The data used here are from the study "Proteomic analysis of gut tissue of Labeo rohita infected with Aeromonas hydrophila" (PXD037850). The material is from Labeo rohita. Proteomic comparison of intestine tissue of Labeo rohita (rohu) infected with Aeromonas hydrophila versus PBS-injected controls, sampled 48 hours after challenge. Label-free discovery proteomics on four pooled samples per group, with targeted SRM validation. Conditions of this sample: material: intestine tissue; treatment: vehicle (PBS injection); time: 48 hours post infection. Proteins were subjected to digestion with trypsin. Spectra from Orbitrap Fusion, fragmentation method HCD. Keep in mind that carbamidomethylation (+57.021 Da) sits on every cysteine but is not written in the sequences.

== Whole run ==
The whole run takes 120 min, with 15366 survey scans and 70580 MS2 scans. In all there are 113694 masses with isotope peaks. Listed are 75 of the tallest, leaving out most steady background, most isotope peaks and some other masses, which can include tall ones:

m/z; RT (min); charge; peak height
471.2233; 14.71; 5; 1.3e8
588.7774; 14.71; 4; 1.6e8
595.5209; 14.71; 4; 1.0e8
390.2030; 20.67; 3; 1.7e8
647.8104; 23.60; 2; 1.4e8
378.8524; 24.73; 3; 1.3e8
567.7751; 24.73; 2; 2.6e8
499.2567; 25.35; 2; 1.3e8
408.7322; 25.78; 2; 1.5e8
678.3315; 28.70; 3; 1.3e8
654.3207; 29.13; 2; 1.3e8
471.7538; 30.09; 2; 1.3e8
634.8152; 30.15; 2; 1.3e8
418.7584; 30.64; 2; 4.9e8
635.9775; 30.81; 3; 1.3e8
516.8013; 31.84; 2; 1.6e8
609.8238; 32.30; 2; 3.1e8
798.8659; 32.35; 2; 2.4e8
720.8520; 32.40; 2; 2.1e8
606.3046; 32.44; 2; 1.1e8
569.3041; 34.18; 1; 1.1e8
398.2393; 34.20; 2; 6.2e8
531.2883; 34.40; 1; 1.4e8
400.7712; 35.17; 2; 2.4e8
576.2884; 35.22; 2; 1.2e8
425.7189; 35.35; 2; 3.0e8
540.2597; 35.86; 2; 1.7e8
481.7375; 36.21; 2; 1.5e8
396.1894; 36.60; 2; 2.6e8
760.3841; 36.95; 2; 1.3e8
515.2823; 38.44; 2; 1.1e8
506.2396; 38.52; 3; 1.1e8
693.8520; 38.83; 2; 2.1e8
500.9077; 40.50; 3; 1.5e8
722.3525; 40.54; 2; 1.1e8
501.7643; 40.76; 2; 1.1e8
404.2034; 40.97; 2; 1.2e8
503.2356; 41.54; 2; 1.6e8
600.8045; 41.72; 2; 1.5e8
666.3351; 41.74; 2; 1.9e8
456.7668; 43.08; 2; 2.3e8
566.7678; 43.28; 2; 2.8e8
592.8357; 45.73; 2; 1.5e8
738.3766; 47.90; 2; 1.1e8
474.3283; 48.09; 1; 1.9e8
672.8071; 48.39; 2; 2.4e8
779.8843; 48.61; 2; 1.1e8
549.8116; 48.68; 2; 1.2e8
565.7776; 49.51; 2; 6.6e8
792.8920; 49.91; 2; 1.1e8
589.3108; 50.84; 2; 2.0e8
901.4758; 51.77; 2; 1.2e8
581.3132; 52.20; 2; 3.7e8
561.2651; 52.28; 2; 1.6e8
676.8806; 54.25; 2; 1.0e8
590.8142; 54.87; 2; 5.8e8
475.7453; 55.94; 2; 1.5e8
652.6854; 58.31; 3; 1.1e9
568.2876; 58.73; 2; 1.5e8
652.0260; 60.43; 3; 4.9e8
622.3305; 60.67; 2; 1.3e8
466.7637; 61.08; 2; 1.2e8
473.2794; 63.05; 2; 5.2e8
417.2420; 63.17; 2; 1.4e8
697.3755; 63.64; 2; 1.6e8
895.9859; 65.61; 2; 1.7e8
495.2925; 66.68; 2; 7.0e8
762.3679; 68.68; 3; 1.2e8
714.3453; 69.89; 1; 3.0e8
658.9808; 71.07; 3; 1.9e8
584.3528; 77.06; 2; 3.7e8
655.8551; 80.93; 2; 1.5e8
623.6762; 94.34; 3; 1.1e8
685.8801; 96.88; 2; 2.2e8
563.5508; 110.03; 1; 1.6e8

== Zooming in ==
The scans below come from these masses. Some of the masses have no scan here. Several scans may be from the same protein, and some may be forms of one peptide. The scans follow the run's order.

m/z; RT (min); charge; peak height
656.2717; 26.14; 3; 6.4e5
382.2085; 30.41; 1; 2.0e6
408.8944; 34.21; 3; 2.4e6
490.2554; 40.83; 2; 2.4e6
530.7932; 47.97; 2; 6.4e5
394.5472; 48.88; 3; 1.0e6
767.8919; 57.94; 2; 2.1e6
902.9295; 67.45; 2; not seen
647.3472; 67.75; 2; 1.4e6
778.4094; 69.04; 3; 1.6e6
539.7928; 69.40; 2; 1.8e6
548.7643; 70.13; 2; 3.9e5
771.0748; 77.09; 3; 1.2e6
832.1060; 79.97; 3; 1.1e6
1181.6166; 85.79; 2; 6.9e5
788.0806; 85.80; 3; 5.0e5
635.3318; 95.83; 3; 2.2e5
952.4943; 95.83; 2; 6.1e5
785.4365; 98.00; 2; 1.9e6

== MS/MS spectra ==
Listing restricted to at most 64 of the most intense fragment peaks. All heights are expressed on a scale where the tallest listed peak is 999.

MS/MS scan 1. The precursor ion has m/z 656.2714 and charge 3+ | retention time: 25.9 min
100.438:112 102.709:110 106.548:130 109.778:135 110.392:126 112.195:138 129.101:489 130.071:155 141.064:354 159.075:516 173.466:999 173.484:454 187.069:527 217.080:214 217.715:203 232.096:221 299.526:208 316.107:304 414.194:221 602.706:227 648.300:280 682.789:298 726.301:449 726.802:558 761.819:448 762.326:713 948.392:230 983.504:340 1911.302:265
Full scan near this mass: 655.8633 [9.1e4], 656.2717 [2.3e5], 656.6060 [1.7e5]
Best candidate: ADEEASATEDADKKGEDGE
Match probability: 90%
Source protein: High mobility group nucleosome-binding domain-containing 3-like protein (ROHU_007602, A0A498MCN0)
Ions assigned:
682.789  y13++
726.301  y14++ +S
761.819  y15++ +A
948.392  y18++ +DEE
187.069  b2 +AD
316.107  b3 +E
159.075  a2
726.802  y14++ M+1
762.326  y15++ M+1

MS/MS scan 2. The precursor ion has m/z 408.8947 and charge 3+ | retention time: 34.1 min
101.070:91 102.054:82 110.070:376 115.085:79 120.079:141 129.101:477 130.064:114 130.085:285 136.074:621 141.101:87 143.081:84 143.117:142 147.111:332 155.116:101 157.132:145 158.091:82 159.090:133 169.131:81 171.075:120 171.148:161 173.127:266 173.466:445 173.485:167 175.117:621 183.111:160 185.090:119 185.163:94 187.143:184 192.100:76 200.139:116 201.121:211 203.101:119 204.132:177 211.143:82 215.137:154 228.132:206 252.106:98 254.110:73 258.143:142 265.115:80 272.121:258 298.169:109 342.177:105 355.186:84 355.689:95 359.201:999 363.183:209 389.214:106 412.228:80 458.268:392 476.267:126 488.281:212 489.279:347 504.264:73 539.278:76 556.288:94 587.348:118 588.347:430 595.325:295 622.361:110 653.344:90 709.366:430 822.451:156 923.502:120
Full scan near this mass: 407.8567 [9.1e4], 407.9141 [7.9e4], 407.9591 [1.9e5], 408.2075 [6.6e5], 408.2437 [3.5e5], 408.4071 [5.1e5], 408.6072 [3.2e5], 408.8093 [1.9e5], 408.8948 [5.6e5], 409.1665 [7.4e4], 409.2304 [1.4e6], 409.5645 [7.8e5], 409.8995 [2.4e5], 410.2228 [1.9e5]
Best candidate: LSTTLNHVPSR
Match probability: 99%
Source protein: von Willebrand factor A domain-containing protein 1 (ROHU_011611, A0A498LIX0)
Ions assigned:
175.117  y1 +R
359.201  y3 +PS
458.268  y4 +V
595.325  y5 +H
298.169  y5++
709.366  y6 +N
355.186  y6++
822.451  y7 +L
923.502  y8 +T
556.288  y10++ +ST
201.121  b2 +LS
158.091  y1-NH3
342.177  y3-NH3
504.264  y9-NH3++
183.111  b2-H2O
173.127  a2
110.070  immonium H
Probably co-isolated: GAVVVVDR (2+), giving b3 228.132, y3 389.214, y4 488.281, y5 587.348

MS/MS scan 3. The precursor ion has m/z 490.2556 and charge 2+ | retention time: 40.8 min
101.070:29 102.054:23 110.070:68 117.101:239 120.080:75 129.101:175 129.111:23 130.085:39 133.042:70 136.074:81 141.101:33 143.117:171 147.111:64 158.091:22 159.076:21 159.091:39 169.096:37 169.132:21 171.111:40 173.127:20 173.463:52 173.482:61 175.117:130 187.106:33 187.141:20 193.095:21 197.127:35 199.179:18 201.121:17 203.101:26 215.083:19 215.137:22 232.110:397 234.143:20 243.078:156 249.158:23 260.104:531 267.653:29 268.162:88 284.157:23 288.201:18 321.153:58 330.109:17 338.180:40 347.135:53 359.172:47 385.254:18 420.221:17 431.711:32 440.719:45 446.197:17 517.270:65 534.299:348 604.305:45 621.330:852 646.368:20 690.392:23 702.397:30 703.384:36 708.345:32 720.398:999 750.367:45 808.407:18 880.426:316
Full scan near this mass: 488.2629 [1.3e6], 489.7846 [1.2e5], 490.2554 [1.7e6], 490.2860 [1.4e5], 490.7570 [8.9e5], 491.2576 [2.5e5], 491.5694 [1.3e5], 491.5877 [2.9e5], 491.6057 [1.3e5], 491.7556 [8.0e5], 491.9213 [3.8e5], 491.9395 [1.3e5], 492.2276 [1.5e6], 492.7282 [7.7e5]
Best candidate: VCVSPVYR
Match probability: 99%
Source protein: von Willebrand factor A domain-containing protein 1 (ROHU_011611, A0A498LIX0)
Ions assigned:
175.117  y1 +R
338.180  y2 +Y
534.299  y4 +PV
267.653  y4++
621.330  y5 +S
720.398  y6 +V
880.426  y7 +C
440.719  y7++
260.104  b2 +VC
359.172  b3 +V
158.091  y1-NH3
321.153  y2-NH3
420.221  y3-NH3
517.270  y4-NH3
604.305  y5-NH3
431.711  y7-H2O++
232.110  a2
169.096  internal VS-H2O
169.132  internal PV-CO
187.106  internal VS
197.127  internal PV
284.157  internal VSP
347.135  internal CVS
129.111  immonium R
133.042  immonium C(cam)
136.074  immonium Y

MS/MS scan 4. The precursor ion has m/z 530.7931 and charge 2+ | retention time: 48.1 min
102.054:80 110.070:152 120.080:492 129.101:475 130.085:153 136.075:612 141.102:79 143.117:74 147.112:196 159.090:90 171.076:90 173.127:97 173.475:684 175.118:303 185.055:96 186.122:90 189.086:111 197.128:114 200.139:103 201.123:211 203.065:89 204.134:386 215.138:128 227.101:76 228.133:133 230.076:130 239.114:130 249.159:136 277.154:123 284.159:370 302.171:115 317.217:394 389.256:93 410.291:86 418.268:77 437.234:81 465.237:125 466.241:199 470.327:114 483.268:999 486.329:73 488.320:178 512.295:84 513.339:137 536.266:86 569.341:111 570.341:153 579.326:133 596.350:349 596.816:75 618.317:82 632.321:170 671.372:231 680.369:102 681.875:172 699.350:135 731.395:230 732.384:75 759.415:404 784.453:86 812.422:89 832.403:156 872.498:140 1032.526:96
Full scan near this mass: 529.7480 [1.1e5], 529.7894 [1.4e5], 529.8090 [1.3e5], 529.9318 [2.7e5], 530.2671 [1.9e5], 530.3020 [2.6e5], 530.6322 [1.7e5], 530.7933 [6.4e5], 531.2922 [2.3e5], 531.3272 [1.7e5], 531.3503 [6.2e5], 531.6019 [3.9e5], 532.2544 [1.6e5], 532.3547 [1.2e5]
Best candidate: STLYLPPNR
Match probability: 99%
Source protein: von Willebrand factor A domain-containing protein 1 (ROHU_011611, A0A498LIX0)
Ions assigned:
175.118  y1 +R
483.268  y4 +PPN
596.350  y5 +L
759.415  y6 +Y
872.498  y7 +L
189.086  b2 +ST
302.171  b3 +L
465.237  b4 +Y
466.241  y4-NH3
579.326  y5-NH3
171.076  b2-H2O
284.159  b3-H2O
136.075  immonium Y

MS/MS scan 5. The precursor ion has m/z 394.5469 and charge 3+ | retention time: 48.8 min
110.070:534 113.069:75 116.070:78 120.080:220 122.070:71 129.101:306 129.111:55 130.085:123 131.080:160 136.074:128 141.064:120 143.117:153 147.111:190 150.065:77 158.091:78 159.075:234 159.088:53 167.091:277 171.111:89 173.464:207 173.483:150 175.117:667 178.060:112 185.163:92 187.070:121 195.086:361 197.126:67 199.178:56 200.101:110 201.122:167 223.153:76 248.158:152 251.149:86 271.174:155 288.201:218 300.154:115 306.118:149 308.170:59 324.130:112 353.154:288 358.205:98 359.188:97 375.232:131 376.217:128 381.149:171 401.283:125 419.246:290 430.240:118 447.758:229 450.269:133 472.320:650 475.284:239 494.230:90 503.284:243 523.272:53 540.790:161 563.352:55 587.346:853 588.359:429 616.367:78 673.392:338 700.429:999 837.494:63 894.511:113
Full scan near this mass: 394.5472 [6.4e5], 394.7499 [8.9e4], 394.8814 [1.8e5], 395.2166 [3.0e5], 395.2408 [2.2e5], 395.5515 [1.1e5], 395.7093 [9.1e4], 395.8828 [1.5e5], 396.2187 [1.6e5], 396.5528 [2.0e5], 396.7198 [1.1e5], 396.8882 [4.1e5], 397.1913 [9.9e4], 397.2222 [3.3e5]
Best candidate: TGEGHLDALLR
Match probability: 99%
Source protein: Large ribosomal subunit protein mL45 (ROHU_022143, A0A498N6J8)
Ions assigned:
175.117  y1 +R
288.201  y2 +L
401.283  y3 +L
472.320  y4 +A
587.346  y5 +D
700.429  y6 +L
837.494  y7 +H
419.246  y7++
894.511  y8 +G
447.758  y8++
540.790  y10++ +GE
159.075  b2 +TG
158.091  y1-NH3
271.174  y2-NH3
141.064  b2-H2O
131.080  a2
167.091  internal GH-CO
187.070  internal GE
195.086  internal GH
223.153  internal HL-CO
251.149  internal HL
300.154  internal LDA
306.118  internal EGH-H2O
308.170  internal GHL
324.130  internal EGH
381.149  internal GEGH
110.070  immonium H
129.111  immonium R

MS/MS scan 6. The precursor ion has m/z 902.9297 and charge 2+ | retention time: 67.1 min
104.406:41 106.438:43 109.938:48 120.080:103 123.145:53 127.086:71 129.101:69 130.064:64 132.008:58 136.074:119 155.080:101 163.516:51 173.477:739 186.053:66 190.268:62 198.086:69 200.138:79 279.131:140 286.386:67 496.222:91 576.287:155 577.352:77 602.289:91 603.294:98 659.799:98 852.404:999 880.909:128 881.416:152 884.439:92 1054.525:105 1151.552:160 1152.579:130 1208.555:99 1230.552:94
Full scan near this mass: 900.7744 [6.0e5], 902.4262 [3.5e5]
Best candidate: unknown

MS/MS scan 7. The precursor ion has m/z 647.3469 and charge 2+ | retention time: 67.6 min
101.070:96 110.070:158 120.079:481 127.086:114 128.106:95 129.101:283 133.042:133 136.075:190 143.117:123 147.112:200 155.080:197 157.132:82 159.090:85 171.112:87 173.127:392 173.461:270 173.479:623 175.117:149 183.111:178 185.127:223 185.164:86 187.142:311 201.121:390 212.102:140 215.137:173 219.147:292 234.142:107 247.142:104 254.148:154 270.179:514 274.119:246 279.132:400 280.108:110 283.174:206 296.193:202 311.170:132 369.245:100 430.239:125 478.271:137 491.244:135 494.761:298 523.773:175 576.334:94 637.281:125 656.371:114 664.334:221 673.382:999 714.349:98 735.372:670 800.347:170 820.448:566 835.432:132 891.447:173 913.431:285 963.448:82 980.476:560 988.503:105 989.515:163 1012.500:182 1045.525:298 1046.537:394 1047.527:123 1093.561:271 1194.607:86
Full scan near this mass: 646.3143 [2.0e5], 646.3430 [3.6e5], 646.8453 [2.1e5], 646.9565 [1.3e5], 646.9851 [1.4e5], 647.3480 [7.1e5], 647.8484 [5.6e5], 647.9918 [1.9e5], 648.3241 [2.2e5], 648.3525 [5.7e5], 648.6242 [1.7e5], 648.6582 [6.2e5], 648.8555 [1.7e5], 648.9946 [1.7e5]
Best candidate: VTLCFPSTLQK
Match probability: 99%
Source protein: Large ribosomal subunit protein mL45 (ROHU_022143, A0A498N6J8)
Ions assigned:
147.112  y1 +K
576.334  y5
673.382  y6 +P
820.448  y7 +F
980.476  y8 +C
1093.561  y9 +L
1194.607  y10 +T
201.121  b2 +VT
129.101  y1-H2O
963.448  y8-NH3
183.111  b2-H2O
296.193  b3-H2O
173.127  a2
101.070  immonium Q
120.079  immonium F
133.042  immonium C(cam)

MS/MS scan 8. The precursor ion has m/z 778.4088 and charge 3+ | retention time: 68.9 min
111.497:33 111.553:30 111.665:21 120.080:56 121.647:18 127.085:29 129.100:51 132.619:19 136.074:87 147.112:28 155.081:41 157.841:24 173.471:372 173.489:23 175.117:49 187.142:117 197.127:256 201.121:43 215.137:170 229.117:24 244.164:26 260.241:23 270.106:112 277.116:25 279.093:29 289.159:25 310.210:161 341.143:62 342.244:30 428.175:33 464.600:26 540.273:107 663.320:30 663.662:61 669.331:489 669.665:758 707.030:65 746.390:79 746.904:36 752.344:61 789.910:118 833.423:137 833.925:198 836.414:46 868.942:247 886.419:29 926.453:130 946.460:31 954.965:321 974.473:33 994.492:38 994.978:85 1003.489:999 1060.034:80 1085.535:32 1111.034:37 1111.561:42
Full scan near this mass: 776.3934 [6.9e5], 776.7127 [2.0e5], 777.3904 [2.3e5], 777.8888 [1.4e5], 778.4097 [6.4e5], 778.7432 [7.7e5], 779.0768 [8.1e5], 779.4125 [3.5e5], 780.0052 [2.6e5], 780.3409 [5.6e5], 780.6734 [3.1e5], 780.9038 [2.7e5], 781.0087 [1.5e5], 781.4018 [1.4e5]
Best candidate: ITLPGDASSAQLTGLRPDTTYR
Match probability: 99%
Source protein: von Willebrand factor A domain-containing protein 1 (ROHU_011611, A0A498LIX0)
Ions assigned:
175.117  y1 +R
540.273  y4 +TTY
752.344  y6 +PD
746.390  y13++
789.910  y14++ +S
833.423  y15++ +S
868.942  y16++ +A
926.453  y17++ +D
954.965  y18++ +G
1003.489  y19++ +P
669.331  y19+++
1060.034  y20++ +L
215.137  b2 +IT
946.460  y18-NH3++
994.492  y19-H2O++
994.978  y19-NH3++
197.127  b2-H2O
310.210  b3-H2O
187.142  a2
127.085  internal PG-CO
155.081  internal PG
270.106  internal PGD
341.143  internal PGDA
428.175  internal PGDAS
136.074  immonium Y
669.665  y19+++ M+1
833.925  y15++ M+1

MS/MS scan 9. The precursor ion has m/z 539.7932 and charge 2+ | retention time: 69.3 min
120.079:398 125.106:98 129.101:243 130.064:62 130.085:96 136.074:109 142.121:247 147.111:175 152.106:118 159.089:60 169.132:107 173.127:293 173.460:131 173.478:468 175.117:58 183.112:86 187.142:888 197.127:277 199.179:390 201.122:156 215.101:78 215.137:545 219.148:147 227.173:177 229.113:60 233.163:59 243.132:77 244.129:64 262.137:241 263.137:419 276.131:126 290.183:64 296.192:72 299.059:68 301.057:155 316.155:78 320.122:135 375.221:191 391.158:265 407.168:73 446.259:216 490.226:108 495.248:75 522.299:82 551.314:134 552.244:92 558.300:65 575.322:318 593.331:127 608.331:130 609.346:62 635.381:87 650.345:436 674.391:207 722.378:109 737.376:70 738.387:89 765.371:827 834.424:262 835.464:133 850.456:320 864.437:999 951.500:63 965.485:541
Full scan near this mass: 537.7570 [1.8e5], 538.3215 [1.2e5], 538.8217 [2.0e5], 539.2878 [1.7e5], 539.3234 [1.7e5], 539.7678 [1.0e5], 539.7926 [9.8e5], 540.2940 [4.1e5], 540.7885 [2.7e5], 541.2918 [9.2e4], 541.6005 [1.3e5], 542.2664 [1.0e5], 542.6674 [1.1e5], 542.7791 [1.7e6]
Best candidate: LTVDGFAIDK
Match probability: 99%
Source protein: Large ribosomal subunit protein mL45 (ROHU_022143, A0A498N6J8)
Ions assigned:
147.111  y1 +K
262.137  y2 +D
375.221  y3 +I
446.259  y4 +A
650.345  y6 +GF
765.371  y7 +D
864.437  y8 +V
965.485  y9 +T
215.137  b2 +LT
129.101  y1-H2O
130.085  y1-NH3
244.129  y2-H2O
197.127  b2-H2O
296.192  b3-H2O
187.142  a2
173.127  internal TV-CO
183.112  internal TV-H2O
201.122  internal TV
215.101  internal VD
276.131  internal GFA
320.122  internal DGF
391.158  internal DGFA
120.079  immonium F

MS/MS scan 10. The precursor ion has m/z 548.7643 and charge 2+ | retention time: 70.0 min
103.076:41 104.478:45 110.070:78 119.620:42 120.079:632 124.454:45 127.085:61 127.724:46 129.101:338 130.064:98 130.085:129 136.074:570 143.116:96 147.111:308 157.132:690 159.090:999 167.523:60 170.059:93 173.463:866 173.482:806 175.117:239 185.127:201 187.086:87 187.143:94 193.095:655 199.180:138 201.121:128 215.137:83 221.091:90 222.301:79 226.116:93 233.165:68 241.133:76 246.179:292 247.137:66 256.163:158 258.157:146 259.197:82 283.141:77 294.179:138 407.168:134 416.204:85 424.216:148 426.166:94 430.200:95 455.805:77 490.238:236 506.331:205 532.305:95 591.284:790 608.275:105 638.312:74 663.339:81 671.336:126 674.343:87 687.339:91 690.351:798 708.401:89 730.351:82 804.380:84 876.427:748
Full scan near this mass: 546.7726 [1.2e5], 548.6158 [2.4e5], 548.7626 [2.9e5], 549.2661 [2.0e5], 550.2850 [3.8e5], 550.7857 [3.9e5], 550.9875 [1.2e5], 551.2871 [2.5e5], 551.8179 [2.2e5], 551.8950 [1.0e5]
Best candidate: GYWVTWER
Match probability: 99%
Source protein: von Willebrand factor A domain-containing protein 1 (ROHU_011611, A0A498LIX0)
Ions assigned:
175.117  y1 +R
490.238  y3 +WE
591.284  y4 +T
690.351  y5 +V
876.427  y6 +W
221.091  b2 +GY
407.168  b3 +W
430.200  y6-NH3++
193.095  a2
201.121  internal VT
136.074  immonium Y
159.090  immonium W

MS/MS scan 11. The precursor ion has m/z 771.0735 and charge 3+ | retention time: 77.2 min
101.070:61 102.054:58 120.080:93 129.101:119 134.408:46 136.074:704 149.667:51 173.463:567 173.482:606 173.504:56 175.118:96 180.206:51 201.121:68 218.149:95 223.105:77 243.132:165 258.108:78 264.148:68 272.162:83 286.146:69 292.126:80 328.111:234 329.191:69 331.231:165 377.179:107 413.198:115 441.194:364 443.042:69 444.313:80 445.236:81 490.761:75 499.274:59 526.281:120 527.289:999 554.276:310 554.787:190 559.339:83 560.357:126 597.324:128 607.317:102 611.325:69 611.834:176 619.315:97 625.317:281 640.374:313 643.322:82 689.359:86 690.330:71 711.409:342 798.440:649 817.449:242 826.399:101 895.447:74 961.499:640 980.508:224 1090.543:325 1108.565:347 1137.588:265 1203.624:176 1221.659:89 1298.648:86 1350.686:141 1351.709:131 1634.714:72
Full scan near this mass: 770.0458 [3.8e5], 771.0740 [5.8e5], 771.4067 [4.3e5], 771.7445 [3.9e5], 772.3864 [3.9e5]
Best candidate: LPHLVQEYQLEYSALPTGPR
Match probability: 99%
Source protein: von Willebrand factor A domain-containing protein 1 (ROHU_011611, A0A498LIX0)
Ions assigned:
175.118  y1 +R
329.191  y3 +GP
527.289  y5 +PT
264.148  y5++
640.374  y6 +L
711.409  y7 +A
798.440  y8 +S
961.499  y9 +Y
1090.543  y10 +E
1203.624  y11 +L
560.357  b5
817.449  b7 +QE
980.508  b8 +Y
490.761  b8++
1108.565  b9 +Q
554.787  b9++
1221.659  b10 +L
611.325  b10++
1350.686  b11 +E
243.132  internal LE
258.108  internal QE
292.126  internal YQ
101.070  immonium Q
102.054  immonium E
136.074  immonium Y

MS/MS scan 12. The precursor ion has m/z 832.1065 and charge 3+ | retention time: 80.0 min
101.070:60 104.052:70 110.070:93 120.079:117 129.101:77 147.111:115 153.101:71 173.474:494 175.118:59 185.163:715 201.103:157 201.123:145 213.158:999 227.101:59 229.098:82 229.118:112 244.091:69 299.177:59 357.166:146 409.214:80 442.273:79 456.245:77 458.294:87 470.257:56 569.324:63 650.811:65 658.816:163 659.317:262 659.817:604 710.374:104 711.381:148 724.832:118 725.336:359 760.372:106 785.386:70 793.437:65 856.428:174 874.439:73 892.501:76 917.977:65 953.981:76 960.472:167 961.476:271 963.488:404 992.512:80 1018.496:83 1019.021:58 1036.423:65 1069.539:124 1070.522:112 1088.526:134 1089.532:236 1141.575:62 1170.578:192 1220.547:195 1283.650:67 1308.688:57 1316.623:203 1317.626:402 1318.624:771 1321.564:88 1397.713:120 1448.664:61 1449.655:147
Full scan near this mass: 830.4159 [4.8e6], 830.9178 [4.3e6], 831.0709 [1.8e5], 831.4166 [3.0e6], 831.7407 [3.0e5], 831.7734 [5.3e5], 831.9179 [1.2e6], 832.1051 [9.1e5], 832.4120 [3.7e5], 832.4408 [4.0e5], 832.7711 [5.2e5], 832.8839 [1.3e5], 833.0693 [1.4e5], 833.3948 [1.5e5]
Best candidate: VLLDQPETTVNITNVASDHWIK picked at isotope +1
Match probability: 90%
Source protein: Large ribosomal subunit protein mL45 (ROHU_022143, A0A498N6J8)
Ions assigned:
147.111  y1 +K
785.386  y6
856.428  y7 +A
1069.539  y9 +NV
1170.578  y10 +T
1283.650  y11 +I
1397.713  y12 +N
213.158  b2 +VL
569.324  b5 +LDQ
129.101  y1-H2O
953.981  y17-H2O++
1018.496  y18-NH3++
185.163  a2
470.257  internal LLDQ
101.070  immonium Q
110.070  immonium H

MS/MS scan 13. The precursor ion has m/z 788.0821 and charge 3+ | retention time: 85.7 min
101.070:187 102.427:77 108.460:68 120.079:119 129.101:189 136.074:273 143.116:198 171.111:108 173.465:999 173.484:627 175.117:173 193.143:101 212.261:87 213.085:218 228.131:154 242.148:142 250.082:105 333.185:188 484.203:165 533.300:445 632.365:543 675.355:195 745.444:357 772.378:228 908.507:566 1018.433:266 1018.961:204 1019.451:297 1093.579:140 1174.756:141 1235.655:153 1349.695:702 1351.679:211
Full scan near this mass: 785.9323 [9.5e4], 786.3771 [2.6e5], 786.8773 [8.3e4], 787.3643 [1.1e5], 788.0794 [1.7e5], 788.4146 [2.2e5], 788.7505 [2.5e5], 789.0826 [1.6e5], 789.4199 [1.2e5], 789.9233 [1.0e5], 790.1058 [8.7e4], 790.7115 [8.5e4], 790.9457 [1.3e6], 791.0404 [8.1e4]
Best candidate: QDSAVLTGLQPDTQYLVTVSAR
Match probability: 90%
Source protein: von Willebrand factor A domain-containing protein 1 (ROHU_011611, A0A498LIX0)
Ions assigned:
175.117  y1 +R
333.185  y3 +SA
533.300  y5 +TV
632.365  y6 +V
745.444  y7 +L
908.507  y8 +Y
1349.695  y12
675.355  y12++
772.378  b8
484.203  b5-NH3
101.070  a1
143.116  internal AV-CO
171.111  internal AV
213.085  internal PD
242.148  internal LQ
136.074  immonium Y

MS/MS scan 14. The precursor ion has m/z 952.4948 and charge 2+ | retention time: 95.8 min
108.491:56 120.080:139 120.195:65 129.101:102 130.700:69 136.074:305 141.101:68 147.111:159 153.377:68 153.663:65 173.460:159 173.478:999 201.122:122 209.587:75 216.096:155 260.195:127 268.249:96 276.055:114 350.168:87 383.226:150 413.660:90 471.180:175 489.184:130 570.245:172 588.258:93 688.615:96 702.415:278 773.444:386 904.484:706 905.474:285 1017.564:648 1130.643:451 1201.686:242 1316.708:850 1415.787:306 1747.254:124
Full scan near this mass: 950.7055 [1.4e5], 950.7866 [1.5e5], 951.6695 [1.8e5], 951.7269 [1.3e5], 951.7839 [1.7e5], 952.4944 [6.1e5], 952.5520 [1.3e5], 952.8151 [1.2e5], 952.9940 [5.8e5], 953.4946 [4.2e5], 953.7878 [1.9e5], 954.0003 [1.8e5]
Best candidate: GDTNTVDALLMATNQVLK
Match probability: 99%
Source protein: von Willebrand factor A domain-containing protein 1 (ROHU_011611, A0A498LIX0)
Ions assigned:
147.111  y1 +K
260.195  y2 +L
702.415  y6
773.444  y7 +A
904.484  y8 +M
1017.564  y9 +L
1130.643  y10 +L
1201.686  y11 +A
1316.708  y12 +D
1415.787  y13 +V
588.258  b6
129.101  y1-H2O
471.180  b5-H2O
570.245  b6-H2O
201.122  internal TV
216.096  internal TN

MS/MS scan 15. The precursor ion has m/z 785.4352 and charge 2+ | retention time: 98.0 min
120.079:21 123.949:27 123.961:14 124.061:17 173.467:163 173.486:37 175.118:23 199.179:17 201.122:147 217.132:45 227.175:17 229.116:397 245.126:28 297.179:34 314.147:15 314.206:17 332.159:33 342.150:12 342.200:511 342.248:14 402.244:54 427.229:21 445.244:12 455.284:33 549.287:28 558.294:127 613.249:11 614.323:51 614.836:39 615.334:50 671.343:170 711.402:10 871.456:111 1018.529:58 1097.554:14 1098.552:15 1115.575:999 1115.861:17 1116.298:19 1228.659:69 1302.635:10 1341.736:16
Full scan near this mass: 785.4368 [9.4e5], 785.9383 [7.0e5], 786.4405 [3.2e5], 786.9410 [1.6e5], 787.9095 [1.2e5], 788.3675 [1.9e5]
Best candidate: DLLLPFSLGPDQVR
Match probability: 99%
Source protein: von Willebrand factor A domain-containing protein 1 (ROHU_011611, A0A498LIX0)
Ions assigned:
175.118  y1 +R
402.244  y3 +QV
614.323  y5 +PD
671.343  y6 +G
871.456  y8 +SL
1018.529  y9 +F
1115.575  y10 +P
558.294  y10++
1228.659  y11 +L
614.836  y11++
1341.736  y12 +L
229.116  b2 +DL
342.200  b3 +L
455.284  b4 +L
427.229  y8-H2O++
1098.552  y10-NH3
549.287  y10-H2O++
201.122  a2
314.206  a3
199.179  internal LL-CO
217.132  internal PF-CO
227.175  internal LL
245.126  internal PF
314.147  internal PFS-H2O
332.159  internal PFS
445.244  internal LPFS
120.079  immonium F
615.334  y11++ M+1

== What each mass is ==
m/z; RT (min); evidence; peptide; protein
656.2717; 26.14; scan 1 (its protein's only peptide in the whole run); ADEEASATEDADKKGEDGE; High mobility group nucleosome-binding domain-containing 3-like protein (A0A498MCN0) (rests on one peptide)
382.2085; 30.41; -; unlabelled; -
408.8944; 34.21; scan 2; LSTTLNHVPSR; von Willebrand factor A domain-containing protein 1 (A0A498LIX0)
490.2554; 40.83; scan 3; VCVSPVYR; von Willebrand factor A domain-containing protein 1 (A0A498LIX0)
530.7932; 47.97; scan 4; STLYLPPNR; von Willebrand factor A domain-containing protein 1 (A0A498LIX0)
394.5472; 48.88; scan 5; TGEGHLDALLR; Large ribosomal subunit protein mL45 (A0A498N6J8)
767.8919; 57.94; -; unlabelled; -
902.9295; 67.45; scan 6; unlabelled; -
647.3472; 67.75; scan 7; VTLCFPSTLQK; Large ribosomal subunit protein mL45 (A0A498N6J8)
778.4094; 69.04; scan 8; ITLPGDASSAQLTGLRPDTTYR; von Willebrand factor A domain-containing protein 1 (A0A498LIX0)
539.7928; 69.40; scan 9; LTVDGFAIDK; Large ribosomal subunit protein mL45 (A0A498N6J8)
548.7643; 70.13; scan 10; GYWVTWER; von Willebrand factor A domain-containing protein 1 (A0A498LIX0)
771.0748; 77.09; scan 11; LPHLVQEYQLEYSALPTGPR; von Willebrand factor A domain-containing protein 1 (A0A498LIX0)
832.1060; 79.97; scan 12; VLLDQPETTVNITNVASDHWIK picked at isotope +1; Large ribosomal subunit protein mL45 (A0A498N6J8)
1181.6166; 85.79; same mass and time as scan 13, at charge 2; QDSAVLTGLQPDTQYLVTVSAR; von Willebrand factor A domain-containing protein 1 (A0A498LIX0)
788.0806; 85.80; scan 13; QDSAVLTGLQPDTQYLVTVSAR; von Willebrand factor A domain-containing protein 1 (A0A498LIX0)
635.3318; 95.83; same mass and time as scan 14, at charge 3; GDTNTVDALLMATNQVLK; von Willebrand factor A domain-containing protein 1 (A0A498LIX0)
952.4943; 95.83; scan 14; GDTNTVDALLMATNQVLK; von Willebrand factor A domain-containing protein 1 (A0A498LIX0)
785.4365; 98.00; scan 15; DLLLPFSLGPDQVR; von Willebrand factor A domain-containing protein 1 (A0A498LIX0)

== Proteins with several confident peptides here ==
- Scans 2, 3, 4, 8, 10, 11, 13, 14 and 15: 9 peptides of von Willebrand factor A domain-containing protein 1 (ROHU_011611, A0A498LIX0). These scans cover residues 61-74, 111-128, 278-299, 354-373, 382-403, 451-458, 464-483 and 486-493 of its 504 residues.
- Scans 5, 7, 9 and 12: 4 peptides of Large ribosomal subunit protein mL45 (ROHU_022143, A0A498N6J8). These scans cover residues 1308-1318, 1738-1759, 1875-1885 and 2033-2042 of its 2342 residues.